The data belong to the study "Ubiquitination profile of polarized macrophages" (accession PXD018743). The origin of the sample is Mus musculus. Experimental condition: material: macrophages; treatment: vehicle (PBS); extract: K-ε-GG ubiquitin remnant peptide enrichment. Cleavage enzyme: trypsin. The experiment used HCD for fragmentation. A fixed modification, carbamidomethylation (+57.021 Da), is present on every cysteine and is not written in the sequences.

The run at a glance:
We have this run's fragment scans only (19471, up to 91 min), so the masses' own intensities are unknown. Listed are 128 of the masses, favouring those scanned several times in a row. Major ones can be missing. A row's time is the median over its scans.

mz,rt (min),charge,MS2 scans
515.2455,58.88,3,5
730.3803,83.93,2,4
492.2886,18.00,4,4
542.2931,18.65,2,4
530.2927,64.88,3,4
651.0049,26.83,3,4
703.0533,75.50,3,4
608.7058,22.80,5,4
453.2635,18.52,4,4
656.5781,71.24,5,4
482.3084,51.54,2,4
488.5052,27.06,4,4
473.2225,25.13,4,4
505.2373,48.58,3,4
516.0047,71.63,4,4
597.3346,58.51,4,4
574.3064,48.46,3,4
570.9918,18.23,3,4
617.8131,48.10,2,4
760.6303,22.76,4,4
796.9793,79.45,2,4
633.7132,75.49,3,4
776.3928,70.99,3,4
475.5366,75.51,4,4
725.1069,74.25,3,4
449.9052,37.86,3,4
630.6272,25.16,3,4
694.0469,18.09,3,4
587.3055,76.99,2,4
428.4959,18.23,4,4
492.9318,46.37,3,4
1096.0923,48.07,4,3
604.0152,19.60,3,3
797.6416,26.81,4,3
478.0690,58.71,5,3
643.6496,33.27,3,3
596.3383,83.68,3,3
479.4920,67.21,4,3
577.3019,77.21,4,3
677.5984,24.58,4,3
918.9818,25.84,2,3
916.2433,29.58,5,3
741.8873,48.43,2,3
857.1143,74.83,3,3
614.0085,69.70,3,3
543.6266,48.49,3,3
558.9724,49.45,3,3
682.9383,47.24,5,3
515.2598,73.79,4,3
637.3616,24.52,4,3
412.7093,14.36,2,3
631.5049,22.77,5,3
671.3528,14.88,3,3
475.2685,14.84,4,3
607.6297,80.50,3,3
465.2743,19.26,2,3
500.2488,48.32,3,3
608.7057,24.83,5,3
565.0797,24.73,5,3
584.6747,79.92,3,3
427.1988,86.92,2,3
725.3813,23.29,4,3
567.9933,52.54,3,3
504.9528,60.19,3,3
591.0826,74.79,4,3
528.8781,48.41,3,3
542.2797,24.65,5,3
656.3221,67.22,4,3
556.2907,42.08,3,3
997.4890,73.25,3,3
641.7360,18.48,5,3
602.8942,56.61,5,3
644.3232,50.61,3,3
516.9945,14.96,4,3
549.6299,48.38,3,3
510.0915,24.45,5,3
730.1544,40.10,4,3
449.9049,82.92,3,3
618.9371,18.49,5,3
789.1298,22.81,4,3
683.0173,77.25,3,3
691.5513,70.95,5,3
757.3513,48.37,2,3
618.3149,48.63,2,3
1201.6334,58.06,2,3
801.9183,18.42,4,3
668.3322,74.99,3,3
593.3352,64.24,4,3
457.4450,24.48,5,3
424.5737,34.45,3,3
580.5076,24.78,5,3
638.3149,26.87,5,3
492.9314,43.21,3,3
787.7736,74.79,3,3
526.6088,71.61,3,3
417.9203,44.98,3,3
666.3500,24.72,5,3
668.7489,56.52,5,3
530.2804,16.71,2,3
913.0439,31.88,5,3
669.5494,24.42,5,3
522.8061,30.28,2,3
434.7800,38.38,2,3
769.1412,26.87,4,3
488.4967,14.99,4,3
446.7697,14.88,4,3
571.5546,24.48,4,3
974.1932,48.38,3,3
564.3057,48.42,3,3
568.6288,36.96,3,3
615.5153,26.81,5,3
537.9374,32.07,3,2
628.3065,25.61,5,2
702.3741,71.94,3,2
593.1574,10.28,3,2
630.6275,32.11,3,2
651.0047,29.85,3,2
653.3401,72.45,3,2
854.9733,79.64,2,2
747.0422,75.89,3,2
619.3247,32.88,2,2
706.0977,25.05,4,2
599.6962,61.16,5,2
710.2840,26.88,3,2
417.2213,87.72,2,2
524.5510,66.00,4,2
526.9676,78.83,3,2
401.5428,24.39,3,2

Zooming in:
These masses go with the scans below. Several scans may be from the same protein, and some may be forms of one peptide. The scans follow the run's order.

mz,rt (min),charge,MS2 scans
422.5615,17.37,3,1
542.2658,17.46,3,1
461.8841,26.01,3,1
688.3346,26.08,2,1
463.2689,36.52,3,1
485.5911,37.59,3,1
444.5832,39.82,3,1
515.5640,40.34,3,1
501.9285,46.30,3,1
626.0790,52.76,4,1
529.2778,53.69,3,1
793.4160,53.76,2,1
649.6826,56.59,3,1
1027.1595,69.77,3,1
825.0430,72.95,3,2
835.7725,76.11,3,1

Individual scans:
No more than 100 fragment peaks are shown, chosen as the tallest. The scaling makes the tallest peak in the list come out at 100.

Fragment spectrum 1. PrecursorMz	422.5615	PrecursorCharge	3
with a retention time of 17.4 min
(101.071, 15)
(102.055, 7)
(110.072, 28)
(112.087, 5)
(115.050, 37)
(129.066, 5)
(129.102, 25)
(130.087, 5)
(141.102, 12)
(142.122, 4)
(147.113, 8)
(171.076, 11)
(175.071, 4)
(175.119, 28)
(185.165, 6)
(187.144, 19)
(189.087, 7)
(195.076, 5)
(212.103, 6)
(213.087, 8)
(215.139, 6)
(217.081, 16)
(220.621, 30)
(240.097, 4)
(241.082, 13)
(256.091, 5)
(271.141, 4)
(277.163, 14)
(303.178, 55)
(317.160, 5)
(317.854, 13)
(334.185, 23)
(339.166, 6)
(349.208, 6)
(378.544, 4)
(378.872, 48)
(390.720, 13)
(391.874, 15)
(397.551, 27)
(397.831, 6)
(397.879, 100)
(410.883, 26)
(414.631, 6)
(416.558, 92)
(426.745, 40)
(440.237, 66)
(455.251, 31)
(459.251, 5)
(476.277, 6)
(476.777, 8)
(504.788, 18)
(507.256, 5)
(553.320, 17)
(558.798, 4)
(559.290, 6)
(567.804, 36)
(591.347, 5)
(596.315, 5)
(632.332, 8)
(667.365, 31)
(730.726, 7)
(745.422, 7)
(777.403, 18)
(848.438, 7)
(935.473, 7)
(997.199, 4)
ID: QEVK[+114.0429]NLHQR [0.99]
From: Tyrosine-protein phosphatase non-receptor type 6 (Ptpn6, P29351)
Annotated peaks: 175.119 (y1) | 303.178 (y2) | 440.237 (y3) | 220.621 (y3++) | 553.320 (y4) | 277.163 (y4++) | 667.365 (y5) | 334.185 (y5++) | 455.251 (y6++) | 504.788 (y7++) | 240.097 (b2-H2O) | 241.082 (b2-NH3) | 339.166 (b3-H2O) | 101.071 (a1) | 416.558 (prec-H2O+++) | 102.055 (E immonium) | 110.072 (H immonium) | 112.087 (R-NH3 immonium)

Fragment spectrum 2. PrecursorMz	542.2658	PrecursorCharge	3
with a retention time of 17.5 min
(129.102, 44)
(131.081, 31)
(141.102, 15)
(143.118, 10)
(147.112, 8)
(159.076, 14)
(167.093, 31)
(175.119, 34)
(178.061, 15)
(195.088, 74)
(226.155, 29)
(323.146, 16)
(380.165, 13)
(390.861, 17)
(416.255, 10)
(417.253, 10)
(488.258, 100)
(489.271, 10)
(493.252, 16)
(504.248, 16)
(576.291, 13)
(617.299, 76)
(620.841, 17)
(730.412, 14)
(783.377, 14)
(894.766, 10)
ID: GHQGITGDK[+114.0429]EGQQR [0.99]
From: Nonsense-mediated mRNA decay factor SMG7 (Smg7, Q5RJH6)
Annotated peaks: 175.119 (y1) | 488.258 (y4) | 617.299 (y5) | 195.088 (b2) | 323.146 (b3) | 380.165 (b4) | 493.252 (b5) | 576.291 (b6-H2O) | 167.093 (a2) | 131.081 (internal TG-CO) | 159.076 (internal TG)

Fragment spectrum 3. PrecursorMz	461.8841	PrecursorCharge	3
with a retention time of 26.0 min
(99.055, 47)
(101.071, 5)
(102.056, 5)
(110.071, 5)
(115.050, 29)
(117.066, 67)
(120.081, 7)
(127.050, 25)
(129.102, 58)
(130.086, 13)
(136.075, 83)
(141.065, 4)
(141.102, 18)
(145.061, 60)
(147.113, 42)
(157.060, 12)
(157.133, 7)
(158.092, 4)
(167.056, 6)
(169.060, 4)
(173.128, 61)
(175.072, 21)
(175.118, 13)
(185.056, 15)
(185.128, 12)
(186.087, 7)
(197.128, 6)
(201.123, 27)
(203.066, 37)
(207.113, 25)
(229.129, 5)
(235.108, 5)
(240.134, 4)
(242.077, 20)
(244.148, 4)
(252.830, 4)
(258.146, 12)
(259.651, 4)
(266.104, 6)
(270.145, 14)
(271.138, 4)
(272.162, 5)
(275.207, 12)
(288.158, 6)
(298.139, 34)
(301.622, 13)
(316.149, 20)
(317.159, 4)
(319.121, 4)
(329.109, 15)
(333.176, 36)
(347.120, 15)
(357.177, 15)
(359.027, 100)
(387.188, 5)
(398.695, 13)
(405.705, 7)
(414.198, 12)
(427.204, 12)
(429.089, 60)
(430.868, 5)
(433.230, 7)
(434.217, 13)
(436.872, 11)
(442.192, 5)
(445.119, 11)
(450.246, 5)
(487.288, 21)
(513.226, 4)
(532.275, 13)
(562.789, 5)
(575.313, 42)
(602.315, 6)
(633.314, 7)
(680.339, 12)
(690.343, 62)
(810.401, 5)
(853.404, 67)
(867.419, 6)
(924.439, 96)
ID: GSDSIAYDK[+114.0429]GEK [0.99]
From: Alpha-adducin (Add1, Q9QYC0)
Annotated peaks: 147.113 (y1) | 333.176 (y3) | 575.313 (y4) | 288.158 (y4++) | 690.343 (y5) | 853.404 (y6) | 427.204 (y6++) | 924.439 (y7) | 562.789 (y9++) | 145.061 (b2) | 347.120 (b4) | 129.102 (y1-H2O) | 130.086 (y1-NH3) | 258.146 (y2-H2O) | 316.149 (y3-NH3) | 127.050 (b2-H2O) | 242.077 (b3-H2O) | 329.109 (b4-H2O) | 442.192 (b5-H2O) | 513.226 (b6-H2O) | 117.066 (a2) | 319.121 (a4) | 157.133 (internal IA-CO) | 173.128 (internal SI-CO) | 175.072 (internal SD-CO) | 185.056 (internal SD-H2O) | 185.128 (internal IA) | 201.123 (internal SI) | 203.066 (internal SD) | 207.113 (internal AY-CO) | 235.108 (internal AY) | 272.162 (internal SIA) | 387.188 (internal DSIA) | 102.056 (E immonium) | 136.075 (Y immonium)

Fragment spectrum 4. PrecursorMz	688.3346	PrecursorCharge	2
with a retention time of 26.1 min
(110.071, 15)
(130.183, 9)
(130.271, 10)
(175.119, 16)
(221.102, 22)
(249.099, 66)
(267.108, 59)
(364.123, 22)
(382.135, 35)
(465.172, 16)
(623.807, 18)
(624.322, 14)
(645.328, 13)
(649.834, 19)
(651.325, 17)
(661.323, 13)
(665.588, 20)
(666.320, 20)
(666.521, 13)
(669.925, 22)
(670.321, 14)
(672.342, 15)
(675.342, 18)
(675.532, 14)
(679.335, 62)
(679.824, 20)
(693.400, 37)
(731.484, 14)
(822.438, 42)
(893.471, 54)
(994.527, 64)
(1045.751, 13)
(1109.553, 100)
ID: EHDTAEYK[+114.0429]LR [0.99]
From: Tyrosine-protein phosphatase non-receptor type 6 (Ptpn6, P29351)
Annotated peaks: 175.119 (y1) | 693.400 (y4) | 822.438 (y5) | 893.471 (y6) | 994.527 (y7) | 1109.553 (y8) | 623.807 (y9++) | 267.108 (b2) | 382.135 (b3) | 249.099 (b2-H2O) | 364.123 (b3-H2O) | 465.172 (b4-H2O) | 679.335 (prec-H2O++) | 679.824 (prec-NH3++) | 110.071 (H immonium)

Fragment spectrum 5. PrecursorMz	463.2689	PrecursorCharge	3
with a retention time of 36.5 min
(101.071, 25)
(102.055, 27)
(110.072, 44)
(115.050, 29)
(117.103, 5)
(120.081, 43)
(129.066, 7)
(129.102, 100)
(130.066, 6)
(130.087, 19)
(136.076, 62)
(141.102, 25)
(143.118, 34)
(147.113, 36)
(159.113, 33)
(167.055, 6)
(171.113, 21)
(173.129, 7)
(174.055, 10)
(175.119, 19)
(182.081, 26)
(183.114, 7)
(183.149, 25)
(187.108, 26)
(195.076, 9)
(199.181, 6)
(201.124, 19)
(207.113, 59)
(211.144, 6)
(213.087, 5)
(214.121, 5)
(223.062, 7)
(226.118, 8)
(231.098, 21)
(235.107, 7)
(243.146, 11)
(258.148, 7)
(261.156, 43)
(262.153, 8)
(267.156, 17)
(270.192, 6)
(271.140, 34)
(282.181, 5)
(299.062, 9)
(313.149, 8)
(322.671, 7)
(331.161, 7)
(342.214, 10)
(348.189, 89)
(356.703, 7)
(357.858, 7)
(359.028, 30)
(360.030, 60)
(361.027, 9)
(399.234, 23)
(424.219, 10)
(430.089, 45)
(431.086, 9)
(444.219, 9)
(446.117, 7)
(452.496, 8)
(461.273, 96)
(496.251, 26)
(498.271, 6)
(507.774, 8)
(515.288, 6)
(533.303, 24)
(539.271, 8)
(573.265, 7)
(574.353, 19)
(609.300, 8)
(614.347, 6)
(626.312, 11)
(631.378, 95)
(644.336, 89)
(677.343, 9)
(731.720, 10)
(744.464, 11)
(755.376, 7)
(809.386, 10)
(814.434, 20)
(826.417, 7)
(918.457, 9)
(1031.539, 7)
ID: VK[+114.0429]SSQLGIISNK [0.99]
From: Nonsense-mediated mRNA decay factor SMG7 (Smg7, Q5RJH6)
Annotated peaks: 147.113 (y1) | 261.156 (y2) | 348.189 (y3) | 461.273 (y4) | 574.353 (y5) | 631.378 (y6) | 744.464 (y7) | 342.214 (b2) | 644.336 (b5) | 322.671 (b5++) | 814.434 (b7) | 129.102 (y1-H2O) | 130.087 (y1-NH3) | 243.146 (y2-H2O) | 331.161 (y3-NH3) | 614.347 (y6-NH3) | 515.288 (y10-NH3++) | 498.271 (b4-H2O) | 101.071 (Q immonium)

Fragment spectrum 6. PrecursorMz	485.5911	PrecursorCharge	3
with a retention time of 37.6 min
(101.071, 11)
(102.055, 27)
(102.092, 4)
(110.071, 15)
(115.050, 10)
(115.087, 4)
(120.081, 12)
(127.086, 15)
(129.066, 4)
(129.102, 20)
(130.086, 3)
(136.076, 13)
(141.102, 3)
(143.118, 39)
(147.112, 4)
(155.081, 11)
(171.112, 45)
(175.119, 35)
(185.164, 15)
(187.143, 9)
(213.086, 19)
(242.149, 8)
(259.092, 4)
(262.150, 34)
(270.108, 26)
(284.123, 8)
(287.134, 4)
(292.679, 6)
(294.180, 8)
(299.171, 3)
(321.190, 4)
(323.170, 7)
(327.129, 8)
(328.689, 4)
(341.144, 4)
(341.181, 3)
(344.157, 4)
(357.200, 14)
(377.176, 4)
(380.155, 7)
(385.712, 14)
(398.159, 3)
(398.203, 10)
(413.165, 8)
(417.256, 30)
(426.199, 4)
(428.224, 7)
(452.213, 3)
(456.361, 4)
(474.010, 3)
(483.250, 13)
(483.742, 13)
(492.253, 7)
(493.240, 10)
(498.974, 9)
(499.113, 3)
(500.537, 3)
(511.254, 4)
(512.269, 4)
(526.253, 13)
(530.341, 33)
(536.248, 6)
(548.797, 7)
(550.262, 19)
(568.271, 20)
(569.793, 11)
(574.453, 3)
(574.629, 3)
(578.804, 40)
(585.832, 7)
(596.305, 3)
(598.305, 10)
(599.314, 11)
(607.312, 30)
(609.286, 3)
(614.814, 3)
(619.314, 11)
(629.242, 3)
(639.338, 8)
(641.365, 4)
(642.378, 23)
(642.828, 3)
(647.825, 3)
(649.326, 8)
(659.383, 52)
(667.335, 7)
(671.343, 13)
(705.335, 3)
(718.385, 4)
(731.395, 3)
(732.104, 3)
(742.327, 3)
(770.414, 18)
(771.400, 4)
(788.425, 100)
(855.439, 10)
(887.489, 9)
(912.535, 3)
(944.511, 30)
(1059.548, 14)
ID: LGAGPDGVEEIK[+114.0429]R [0.99]
From: Ribosomal protein S6 kinase alpha-3 (Rps6ka3, P18654)
Annotated peaks: 175.119 (y1) | 417.256 (y2) | 530.341 (y3) | 659.383 (y4) | 788.425 (y5) | 887.489 (y6) | 944.511 (y7) | 1059.548 (y8) | 578.804 (y9++) | 607.312 (y10++) | 642.828 (y11++) | 671.343 (y12++) | 171.112 (b2) | 242.149 (b3) | 299.171 (b4) | 511.254 (b6) | 568.271 (b7) | 667.335 (b8) | 641.365 (y4-H2O) | 321.190 (y4-H2O++) | 770.414 (y5-H2O) | 771.400 (y5-NH3) | 385.712 (y5-H2O++) | 569.793 (y9-H2O++) | 598.305 (y10-H2O++) | 493.240 (b6-H2O) | 550.262 (b7-H2O) | 649.326 (b8-H2O) | 143.118 (a2) | 101.071 (internal GA-CO) | 127.086 (internal GP-CO) | 129.066 (internal GA) | 155.081 (internal GP) | 213.086 (internal PD) | 259.092 (internal EE) | 270.108 (internal GPD) | 327.129 (internal GPDG) | 341.144 (internal AGPD) | 102.055 (E immonium)

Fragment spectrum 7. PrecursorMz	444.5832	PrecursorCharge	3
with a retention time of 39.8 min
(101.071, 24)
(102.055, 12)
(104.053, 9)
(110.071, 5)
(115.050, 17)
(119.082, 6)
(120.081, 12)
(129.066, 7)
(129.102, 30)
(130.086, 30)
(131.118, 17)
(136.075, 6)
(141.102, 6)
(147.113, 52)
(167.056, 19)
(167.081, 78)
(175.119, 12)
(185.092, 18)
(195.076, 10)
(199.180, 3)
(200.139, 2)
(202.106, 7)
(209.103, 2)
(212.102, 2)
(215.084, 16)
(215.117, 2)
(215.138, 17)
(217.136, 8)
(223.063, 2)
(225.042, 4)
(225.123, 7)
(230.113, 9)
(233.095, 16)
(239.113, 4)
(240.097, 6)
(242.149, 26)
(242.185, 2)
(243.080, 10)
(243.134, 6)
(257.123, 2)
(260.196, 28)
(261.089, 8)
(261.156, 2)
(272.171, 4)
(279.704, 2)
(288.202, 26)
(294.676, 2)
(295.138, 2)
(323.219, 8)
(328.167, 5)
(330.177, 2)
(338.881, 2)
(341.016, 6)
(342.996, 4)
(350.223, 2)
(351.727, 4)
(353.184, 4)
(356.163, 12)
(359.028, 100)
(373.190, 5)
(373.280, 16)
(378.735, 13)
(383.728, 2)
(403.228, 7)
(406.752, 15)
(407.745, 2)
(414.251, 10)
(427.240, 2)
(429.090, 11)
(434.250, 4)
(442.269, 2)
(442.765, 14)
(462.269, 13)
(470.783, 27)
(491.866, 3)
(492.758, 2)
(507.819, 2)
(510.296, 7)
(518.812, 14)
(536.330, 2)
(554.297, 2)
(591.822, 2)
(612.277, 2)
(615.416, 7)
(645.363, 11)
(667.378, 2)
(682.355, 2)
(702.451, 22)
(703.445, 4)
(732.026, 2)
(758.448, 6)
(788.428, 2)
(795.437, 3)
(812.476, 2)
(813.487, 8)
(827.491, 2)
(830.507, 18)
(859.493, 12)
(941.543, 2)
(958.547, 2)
ID: EMLQQSK[+114.0429]ILK [0.99]
From: Heat shock protein HSP 90-beta (Hsp90ab1, P11499) (or a close relative)
Annotated peaks: 147.113 (y1) | 260.196 (y2) | 373.280 (y3) | 615.416 (y4) | 702.451 (y5) | 351.727 (y5++) | 830.507 (y6) | 536.330 (y8++) | 261.089 (b2) | 129.102 (y1-H2O) | 130.086 (y1-NH3) | 242.185 (y2-H2O) | 813.487 (y6-NH3) | 406.752 (y6-H2O++) | 941.543 (y7-NH3) | 470.783 (y7-H2O++) | 243.080 (b2-H2O) | 356.163 (b3-H2O) | 612.277 (b5-H2O) | 102.055 (a1) | 233.095 (a2) | 373.190 (internal MLQ) | 101.071 (Q immonium) | 104.053 (M immonium)

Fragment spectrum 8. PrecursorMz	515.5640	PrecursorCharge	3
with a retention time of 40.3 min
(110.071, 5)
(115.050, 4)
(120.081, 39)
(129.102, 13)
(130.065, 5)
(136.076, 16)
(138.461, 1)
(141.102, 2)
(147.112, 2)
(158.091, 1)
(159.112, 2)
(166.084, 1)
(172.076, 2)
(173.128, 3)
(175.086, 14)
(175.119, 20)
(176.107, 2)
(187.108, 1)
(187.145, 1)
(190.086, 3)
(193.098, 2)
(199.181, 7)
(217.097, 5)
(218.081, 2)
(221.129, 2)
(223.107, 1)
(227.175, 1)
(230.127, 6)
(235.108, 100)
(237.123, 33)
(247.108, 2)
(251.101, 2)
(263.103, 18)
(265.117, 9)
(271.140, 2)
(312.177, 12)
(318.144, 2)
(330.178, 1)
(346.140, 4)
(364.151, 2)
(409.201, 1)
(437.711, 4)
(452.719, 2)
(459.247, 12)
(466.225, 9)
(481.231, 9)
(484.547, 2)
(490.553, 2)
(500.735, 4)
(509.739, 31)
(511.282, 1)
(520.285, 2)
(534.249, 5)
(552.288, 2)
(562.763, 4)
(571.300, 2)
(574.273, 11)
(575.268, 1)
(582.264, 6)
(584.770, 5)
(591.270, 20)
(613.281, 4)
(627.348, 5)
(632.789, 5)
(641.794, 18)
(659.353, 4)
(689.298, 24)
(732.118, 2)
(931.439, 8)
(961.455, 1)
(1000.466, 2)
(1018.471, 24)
ID: DFTYSK[+114.0429]DDFHR [0.99]
From: Oxysterols receptor LXR-beta (Nr1h2, Q60644)
Annotated peaks: 175.119 (y1) | 312.177 (y2) | 459.247 (y3) | 230.127 (y3++) | 574.273 (y4) | 689.298 (y5) | 931.439 (y6) | 466.225 (y6++) | 1018.471 (y7) | 509.739 (y7++) | 591.270 (y8++) | 641.794 (y9++) | 263.103 (b2) | 364.151 (b3) | 158.091 (y1-NH3) | 1000.466 (y7-H2O) | 500.735 (y7-H2O++) | 582.264 (y8-H2O++) | 632.789 (y9-H2O++) | 346.140 (b3-H2O) | 235.108 (a2) | 223.107 (internal YS-CO) | 237.123 (internal TY-CO) | 247.108 (internal TY-H2O) | 251.101 (internal YS) | 265.117 (internal TY) | 330.178 (internal SK[+114.0429]) | 110.071 (H immonium) | 120.081 (F immonium) | 136.076 (Y immonium)

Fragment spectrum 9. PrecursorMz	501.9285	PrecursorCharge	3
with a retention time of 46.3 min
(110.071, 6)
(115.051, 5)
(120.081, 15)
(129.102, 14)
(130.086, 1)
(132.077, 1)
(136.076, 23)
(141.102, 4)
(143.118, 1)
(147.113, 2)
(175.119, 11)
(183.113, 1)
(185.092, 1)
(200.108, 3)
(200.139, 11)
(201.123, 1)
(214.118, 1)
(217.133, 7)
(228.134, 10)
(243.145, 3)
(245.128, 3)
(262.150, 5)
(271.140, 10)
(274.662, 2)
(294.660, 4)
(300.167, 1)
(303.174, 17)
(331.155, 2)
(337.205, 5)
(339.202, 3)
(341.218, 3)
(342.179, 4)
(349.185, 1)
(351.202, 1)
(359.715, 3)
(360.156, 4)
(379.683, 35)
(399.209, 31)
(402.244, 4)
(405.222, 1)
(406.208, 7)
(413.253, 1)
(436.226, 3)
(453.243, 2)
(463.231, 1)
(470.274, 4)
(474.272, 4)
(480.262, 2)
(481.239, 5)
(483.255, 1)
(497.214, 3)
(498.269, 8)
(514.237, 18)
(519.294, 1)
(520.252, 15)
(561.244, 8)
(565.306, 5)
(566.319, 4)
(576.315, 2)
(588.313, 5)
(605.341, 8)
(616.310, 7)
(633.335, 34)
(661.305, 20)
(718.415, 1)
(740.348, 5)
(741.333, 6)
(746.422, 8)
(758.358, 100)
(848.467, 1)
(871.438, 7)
ID: YK[+114.0429]NILPFDHSR [0.99]
From: Tyrosine-protein phosphatase non-receptor type 6 (Ptpn6, P29351)
Annotated peaks: 175.119 (y1) | 262.150 (y2) | 399.209 (y3) | 200.108 (y3++) | 514.237 (y4) | 661.305 (y5) | 331.155 (y5++) | 758.358 (y6) | 379.683 (y6++) | 871.438 (y7) | 436.226 (y7++) | 406.208 (b2) | 520.252 (b3) | 633.335 (b4) | 746.422 (b5) | 497.214 (y4-NH3) | 740.348 (y6-H2O) | 741.333 (y6-NH3) | 616.310 (b4-NH3) | 605.341 (a4) | 200.139 (internal NI-CO) | 217.133 (internal PF-CO) | 228.134 (internal NI) | 245.128 (internal PF) | 341.218 (internal NIL) | 360.156 (internal PFD) | 470.274 (internal K[+114.0429]NI) | 110.071 (H immonium) | 120.081 (F immonium) | 136.076 (Y immonium)

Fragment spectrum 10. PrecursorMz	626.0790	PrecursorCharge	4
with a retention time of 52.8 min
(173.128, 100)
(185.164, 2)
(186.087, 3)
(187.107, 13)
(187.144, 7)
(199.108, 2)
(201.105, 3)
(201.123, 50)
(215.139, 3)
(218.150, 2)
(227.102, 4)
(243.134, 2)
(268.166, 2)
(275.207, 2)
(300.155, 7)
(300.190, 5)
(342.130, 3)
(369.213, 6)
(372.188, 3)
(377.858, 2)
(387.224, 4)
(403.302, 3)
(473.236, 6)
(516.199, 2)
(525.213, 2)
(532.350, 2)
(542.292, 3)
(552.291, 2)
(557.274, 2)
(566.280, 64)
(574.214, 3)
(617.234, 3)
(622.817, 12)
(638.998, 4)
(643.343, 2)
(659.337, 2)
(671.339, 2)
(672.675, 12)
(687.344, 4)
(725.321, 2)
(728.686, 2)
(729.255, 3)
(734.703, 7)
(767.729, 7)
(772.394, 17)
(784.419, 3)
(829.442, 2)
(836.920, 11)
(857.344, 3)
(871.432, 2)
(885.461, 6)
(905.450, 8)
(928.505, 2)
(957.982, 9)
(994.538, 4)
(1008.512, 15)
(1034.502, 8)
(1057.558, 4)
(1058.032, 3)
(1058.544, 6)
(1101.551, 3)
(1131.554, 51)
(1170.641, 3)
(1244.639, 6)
ID: SLVSVTK[+114.0429]EGLELPEDEEEKKK [0.99]
From: Heat shock protein HSP 90-beta (Hsp90ab1, P11499)
Annotated peaks: 275.207 (y2) | 403.302 (y3) | 532.350 (y4) | 905.450 (y7) | 1034.502 (y8) | 1131.554 (y9) | 566.280 (y9++) | 377.858 (y9+++) | 1244.639 (y10) | 622.817 (y10++) | 687.344 (y11++) | 772.394 (y13++) | 836.920 (y14++) | 957.982 (y15++) | 638.998 (y15+++) | 1008.512 (y16++) | 672.675 (y16+++) | 1058.032 (y17++) | 1101.551 (y18++) | 734.703 (y18+++) | 767.729 (y19+++) | 201.123 (b2) | 300.190 (b3) | 387.224 (b4) | 557.274 (y9-H2O++) | 369.213 (b4-H2O) | 173.128 (a2) | 187.107 (internal VS) | 199.108 (internal PE-CO) | 215.139 (internal LE-CO) | 227.102 (internal PE) | 243.134 (internal LE) | 300.155 (internal EGL) | 342.130 (internal PED) | 372.188 (internal K[+114.0429]E) | 473.236 (internal TK[+114.0429]E) | 542.292 (internal K[+114.0429]EGL) | 729.255 (internal PEDEEE)

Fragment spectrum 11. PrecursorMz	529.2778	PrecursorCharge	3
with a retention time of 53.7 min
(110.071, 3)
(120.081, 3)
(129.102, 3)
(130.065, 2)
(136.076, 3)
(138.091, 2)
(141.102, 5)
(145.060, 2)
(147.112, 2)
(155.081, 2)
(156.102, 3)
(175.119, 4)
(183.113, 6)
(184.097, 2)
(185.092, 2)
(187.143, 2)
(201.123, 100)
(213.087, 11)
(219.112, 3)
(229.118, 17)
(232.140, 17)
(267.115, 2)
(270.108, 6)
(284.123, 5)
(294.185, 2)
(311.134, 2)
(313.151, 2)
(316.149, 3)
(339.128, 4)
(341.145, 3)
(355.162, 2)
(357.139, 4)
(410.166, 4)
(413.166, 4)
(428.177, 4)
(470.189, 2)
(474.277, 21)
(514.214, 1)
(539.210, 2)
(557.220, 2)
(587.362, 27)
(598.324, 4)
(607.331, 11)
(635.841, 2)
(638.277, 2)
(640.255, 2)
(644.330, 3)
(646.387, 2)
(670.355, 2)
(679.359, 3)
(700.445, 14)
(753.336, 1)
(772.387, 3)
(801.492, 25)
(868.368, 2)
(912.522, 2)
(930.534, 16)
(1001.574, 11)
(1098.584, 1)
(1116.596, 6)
ID: DLSGPDAETLLK[+114.0429]GR [0.99]
From: Tyrosine-protein phosphatase non-receptor type 6 (Ptpn6, P29351)
Annotated peaks: 175.119 (y1) | 232.140 (y2) | 474.277 (y3) | 587.362 (y4) | 294.185 (y4++) | 700.445 (y5) | 801.492 (y6) | 930.534 (y7) | 1001.574 (y8) | 1116.596 (y9) | 607.331 (y10++) | 635.841 (y11++) | 679.359 (y12++) | 229.118 (b2) | 316.149 (b3) | 912.522 (y7-H2O) | 1098.584 (y9-H2O) | 598.324 (y10-H2O++) | 670.355 (y12-H2O++) | 355.162 (b4-H2O) | 638.277 (b7-H2O) | 868.368 (b9-H2O) | 201.123 (a2) | 145.060 (internal SG) | 155.081 (internal GP) | 185.092 (internal PD-CO) | 213.087 (internal PD) | 270.108 (internal GPD) | 284.123 (internal PDA) | 341.145 (internal GPDA) | 357.139 (internal SGPD) | 413.166 (internal PDAE) | 514.214 (internal PDAET)

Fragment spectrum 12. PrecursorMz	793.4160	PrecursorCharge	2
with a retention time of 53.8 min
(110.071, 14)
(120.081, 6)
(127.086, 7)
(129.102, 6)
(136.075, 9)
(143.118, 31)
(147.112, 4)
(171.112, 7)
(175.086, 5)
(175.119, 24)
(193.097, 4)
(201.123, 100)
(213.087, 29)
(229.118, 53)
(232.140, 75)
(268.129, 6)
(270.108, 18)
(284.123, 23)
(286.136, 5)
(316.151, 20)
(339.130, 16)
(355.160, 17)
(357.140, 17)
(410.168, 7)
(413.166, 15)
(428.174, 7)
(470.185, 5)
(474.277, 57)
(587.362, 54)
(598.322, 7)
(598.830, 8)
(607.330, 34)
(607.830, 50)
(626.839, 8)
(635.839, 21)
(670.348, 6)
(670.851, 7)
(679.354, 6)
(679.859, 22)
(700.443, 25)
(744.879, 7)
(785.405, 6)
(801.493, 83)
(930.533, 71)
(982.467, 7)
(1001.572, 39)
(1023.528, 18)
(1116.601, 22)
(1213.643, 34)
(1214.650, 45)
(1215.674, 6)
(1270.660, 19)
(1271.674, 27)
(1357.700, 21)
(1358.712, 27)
The same neutral mass as scan 11, in a different charge state and at about the same time. Recurring here: scan 11's y5, y6, y7, y8, y9, y10++, y11++ and y12++.
ID: DLSGPDAETLLK[+114.0429]GR [0.99]
From: Tyrosine-protein phosphatase non-receptor type 6 (Ptpn6, P29351)
Annotated peaks: 175.119 (y1) | 232.140 (y2) | 474.277 (y3) | 587.362 (y4) | 700.443 (y5) | 801.493 (y6) | 930.533 (y7) | 1001.572 (y8) | 1116.601 (y9) | 1213.643 (y10) | 607.330 (y10++) | 1270.660 (y11) | 635.839 (y11++) | 1357.700 (y12) | 679.354 (y12++) | 229.118 (b2) | 316.151 (b3) | 598.322 (y10-H2O++) | 626.839 (y11-H2O++) | 670.348 (y12-H2O++) | 670.851 (y12-NH3++) | 355.160 (b4-H2O) | 201.123 (a2) | 213.087 (internal PD) | 270.108 (internal GPD) | 284.123 (internal PDA) | 357.140 (internal SGPD) | 413.166 (internal PDAE) | 607.830 (y10++ isotope) | 1214.650 (y10 isotope) | 1271.674 (y11 isotope) | 1358.712 (y12 isotope)

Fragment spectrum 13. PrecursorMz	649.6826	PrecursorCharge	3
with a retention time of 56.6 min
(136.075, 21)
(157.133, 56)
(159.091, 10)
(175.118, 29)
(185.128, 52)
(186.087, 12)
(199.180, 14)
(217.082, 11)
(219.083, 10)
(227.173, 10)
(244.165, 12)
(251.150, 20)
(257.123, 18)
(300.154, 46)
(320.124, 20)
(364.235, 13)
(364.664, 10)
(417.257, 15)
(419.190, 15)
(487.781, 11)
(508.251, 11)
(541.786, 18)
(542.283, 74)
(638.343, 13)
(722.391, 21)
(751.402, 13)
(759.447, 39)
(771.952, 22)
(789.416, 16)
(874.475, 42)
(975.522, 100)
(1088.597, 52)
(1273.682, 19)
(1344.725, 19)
ID: LADFGVAGQLTDTQIK[+114.0429]R [0.99]
From: Serine/threonine-protein kinase 24 (Stk24, Q99KH8) (or a close relative)
Annotated peaks: 175.118 (y1) | 417.257 (y2) | 759.447 (y5) | 874.475 (y6) | 975.522 (y7) | 1088.597 (y8) | 1273.682 (y10) | 1344.725 (y11) | 722.391 (y12++) | 185.128 (b2) | 300.154 (b3) | 157.133 (a2) | 186.087 (internal GQ) | 217.082 (internal TD) | 257.123 (internal AGQ) | 320.124 (internal DFG) | 419.190 (internal DFGV)

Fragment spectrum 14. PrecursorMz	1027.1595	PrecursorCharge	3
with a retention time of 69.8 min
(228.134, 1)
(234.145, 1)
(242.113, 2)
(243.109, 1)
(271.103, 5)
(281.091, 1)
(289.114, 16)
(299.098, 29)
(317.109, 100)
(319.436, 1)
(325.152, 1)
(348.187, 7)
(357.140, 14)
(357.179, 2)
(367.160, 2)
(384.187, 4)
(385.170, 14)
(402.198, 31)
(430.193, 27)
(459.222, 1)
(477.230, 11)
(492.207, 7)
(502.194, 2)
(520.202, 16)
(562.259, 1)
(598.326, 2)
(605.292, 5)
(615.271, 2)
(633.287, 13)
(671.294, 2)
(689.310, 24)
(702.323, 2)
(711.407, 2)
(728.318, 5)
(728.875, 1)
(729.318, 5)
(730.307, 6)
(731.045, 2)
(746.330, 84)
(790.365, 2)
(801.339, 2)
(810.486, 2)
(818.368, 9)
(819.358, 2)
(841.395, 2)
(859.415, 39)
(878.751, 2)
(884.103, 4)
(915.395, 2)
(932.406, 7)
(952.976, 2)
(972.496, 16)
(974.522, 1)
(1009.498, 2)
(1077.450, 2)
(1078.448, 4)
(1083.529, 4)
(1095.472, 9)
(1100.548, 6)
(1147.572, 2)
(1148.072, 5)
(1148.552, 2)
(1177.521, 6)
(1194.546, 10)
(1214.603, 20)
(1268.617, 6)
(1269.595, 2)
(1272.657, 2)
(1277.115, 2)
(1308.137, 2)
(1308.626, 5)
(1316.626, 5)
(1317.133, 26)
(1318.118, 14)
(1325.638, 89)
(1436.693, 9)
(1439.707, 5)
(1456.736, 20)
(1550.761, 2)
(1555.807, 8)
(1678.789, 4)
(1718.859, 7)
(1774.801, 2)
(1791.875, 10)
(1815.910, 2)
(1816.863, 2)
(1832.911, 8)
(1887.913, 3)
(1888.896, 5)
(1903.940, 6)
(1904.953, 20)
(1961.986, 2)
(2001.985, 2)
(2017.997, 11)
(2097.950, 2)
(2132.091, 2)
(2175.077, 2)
ID: DSNIPGSDYINANYVK[+114.0429]NQLLGPDENSK [0.99]
From: Tyrosine-protein phosphatase non-receptor type 6 (Ptpn6, P29351)
Annotated peaks: 234.145 (y2) | 348.187 (y3) | 477.230 (y4) | 689.310 (y6) | 746.330 (y7) | 859.415 (y8) | 972.496 (y9) | 1100.548 (y10) | 1214.603 (y11) | 1456.736 (y12) | 728.875 (y12++) | 1555.807 (y13) | 1718.859 (y14) | 1832.911 (y15) | 1903.940 (y16) | 2017.997 (y17) | 1009.498 (y17++) | 1147.572 (y19++) | 1277.115 (y22++) | 1325.638 (y23++) | 317.109 (b3) | 430.193 (b4) | 671.294 (b7) | 459.222 (y4-H2O) | 728.318 (y7-H2O) | 1083.529 (y10-NH3) | 1439.707 (y12-NH3) | 1316.626 (y23-H2O++) | 1317.133 (y23-NH3++) | 299.098 (b3-H2O) | 289.114 (a3) | 402.198 (a4) | 228.134 (internal NI) | 242.113 (internal PGS) | 243.109 (internal NQ) | 357.140 (internal PGSD) | 520.202 (internal PGSDY) | 598.326 (internal K[+114.0429]NQL) | 633.287 (internal PGSDYI) | 1148.072 (y19++ isotope)

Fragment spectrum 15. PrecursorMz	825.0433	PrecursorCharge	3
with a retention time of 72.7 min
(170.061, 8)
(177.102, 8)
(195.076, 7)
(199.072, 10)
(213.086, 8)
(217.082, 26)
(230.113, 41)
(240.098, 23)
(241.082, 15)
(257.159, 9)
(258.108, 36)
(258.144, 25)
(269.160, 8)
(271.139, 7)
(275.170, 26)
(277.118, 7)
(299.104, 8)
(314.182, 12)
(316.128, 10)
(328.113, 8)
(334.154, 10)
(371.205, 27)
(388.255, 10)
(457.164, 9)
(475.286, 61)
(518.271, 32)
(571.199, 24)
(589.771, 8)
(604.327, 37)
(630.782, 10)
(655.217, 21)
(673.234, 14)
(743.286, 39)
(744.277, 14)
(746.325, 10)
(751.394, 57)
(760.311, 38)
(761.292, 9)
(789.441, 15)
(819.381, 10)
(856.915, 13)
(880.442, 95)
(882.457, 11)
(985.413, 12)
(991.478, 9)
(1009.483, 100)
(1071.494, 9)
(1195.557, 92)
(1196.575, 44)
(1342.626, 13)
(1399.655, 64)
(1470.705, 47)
ID: QESEDTAK[+114.0429]AGFWEEFESLQK [0.99]
From: Tyrosine-protein phosphatase non-receptor type 6 (Ptpn6, P29351)
Annotated peaks: 275.170 (y2) | 388.255 (y3) | 475.286 (y4) | 604.327 (y5) | 751.394 (y6) | 880.442 (y7) | 1009.483 (y8) | 1195.557 (y9) | 1342.626 (y10) | 1399.655 (y11) | 1470.705 (y12) | 856.915 (y13++) | 258.108 (b2) | 761.292 (b7) | 257.159 (y2-H2O) | 258.144 (y2-NH3) | 991.478 (y8-H2O) | 589.771 (y9-NH3++) | 240.098 (b2-H2O) | 241.082 (b2-NH3) | 328.113 (b3-NH3) | 571.199 (b5-H2O) | 673.234 (b6-NH3) | 743.286 (b7-H2O) | 985.413 (b8-H2O) | 630.782 (b11-H2O++) | 230.113 (a2) | 199.072 (internal ES-H2O) | 217.082 (internal ES) | 277.118 (internal EF) | 314.182 (internal AK[+114.0429]) | 316.128 (internal WE) | 334.154 (internal FW) | 371.205 (internal K[+114.0429]AG) | 518.271 (internal K[+114.0429]AGF)

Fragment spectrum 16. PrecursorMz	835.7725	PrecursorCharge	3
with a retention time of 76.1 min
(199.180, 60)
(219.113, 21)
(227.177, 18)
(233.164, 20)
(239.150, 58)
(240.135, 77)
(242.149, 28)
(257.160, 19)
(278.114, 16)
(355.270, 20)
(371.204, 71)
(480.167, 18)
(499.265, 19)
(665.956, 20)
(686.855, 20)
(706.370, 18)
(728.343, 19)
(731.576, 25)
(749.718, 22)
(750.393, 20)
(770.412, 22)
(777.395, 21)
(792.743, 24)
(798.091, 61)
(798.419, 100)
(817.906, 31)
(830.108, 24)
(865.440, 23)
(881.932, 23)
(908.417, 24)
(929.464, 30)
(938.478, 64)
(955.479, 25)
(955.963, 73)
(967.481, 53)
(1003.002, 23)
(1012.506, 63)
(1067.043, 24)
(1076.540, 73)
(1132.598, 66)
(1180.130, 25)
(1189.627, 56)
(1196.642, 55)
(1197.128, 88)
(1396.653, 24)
ID: unidentified

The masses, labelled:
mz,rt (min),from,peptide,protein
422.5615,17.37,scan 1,QEVK[+114.0429]NLHQR,Ptpn6
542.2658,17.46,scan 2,GHQGITGDK[+114.0429]EGQQR,Smg7
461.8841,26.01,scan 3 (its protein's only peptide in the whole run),GSDSIAYDK[+114.0429]GEK,Add1 (rests on one peptide)
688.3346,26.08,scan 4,EHDTAEYK[+114.0429]LR,Ptpn6
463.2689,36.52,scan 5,VK[+114.0429]SSQLGIISNK,Smg7
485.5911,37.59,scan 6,LGAGPDGVEEIK[+114.0429]R,Rps6ka3
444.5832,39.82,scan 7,EMLQQSK[+114.0429]ILK,Hsp90ab1 (or a close relative)
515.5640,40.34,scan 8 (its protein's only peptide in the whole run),DFTYSK[+114.0429]DDFHR,Nr1h2 (rests on one peptide)
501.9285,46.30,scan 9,YK[+114.0429]NILPFDHSR,Ptpn6
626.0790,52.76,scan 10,SLVSVTK[+114.0429]EGLELPEDEEEKKK,Hsp90ab1
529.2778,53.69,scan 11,DLSGPDAETLLK[+114.0429]GR,Ptpn6
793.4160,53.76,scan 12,DLSGPDAETLLK[+114.0429]GR,Ptpn6
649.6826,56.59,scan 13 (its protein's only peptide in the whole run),LADFGVAGQLTDTQIK[+114.0429]R,Stk24 (or a close relative) (rests on one peptide)
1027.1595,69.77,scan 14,DSNIPGSDYINANYVK[+114.0429]NQLLGPDENSK,Ptpn6
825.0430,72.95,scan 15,QESEDTAK[+114.0429]AGFWEEFESLQK,Ptpn6
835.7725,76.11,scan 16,unknown,-

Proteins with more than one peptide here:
- Scans 1, 4, 9, 11, 12, 14 and 15: 6 peptides of Tyrosine-protein phosphatase non-receptor type 6 (Ptpn6, P29351). These scans cover residues 8-21, 234-262, 276-286, 293-319 and 384-393 of its 595 residues.
- Scans 2 and 5: 2 peptides of Nonsense-mediated mRNA decay factor SMG7 (Smg7, Q5RJH6). These scans cover residues 121-132 and 438-451 of its 1138 residues.
- Scans 7 and 10: 2 peptides of Heat shock protein HSP 90-beta (Hsp90ab1, P11499). These scans cover residues 393-402 and 532-552 of its 724 residues. 1 of the peptides could also come from a close relative.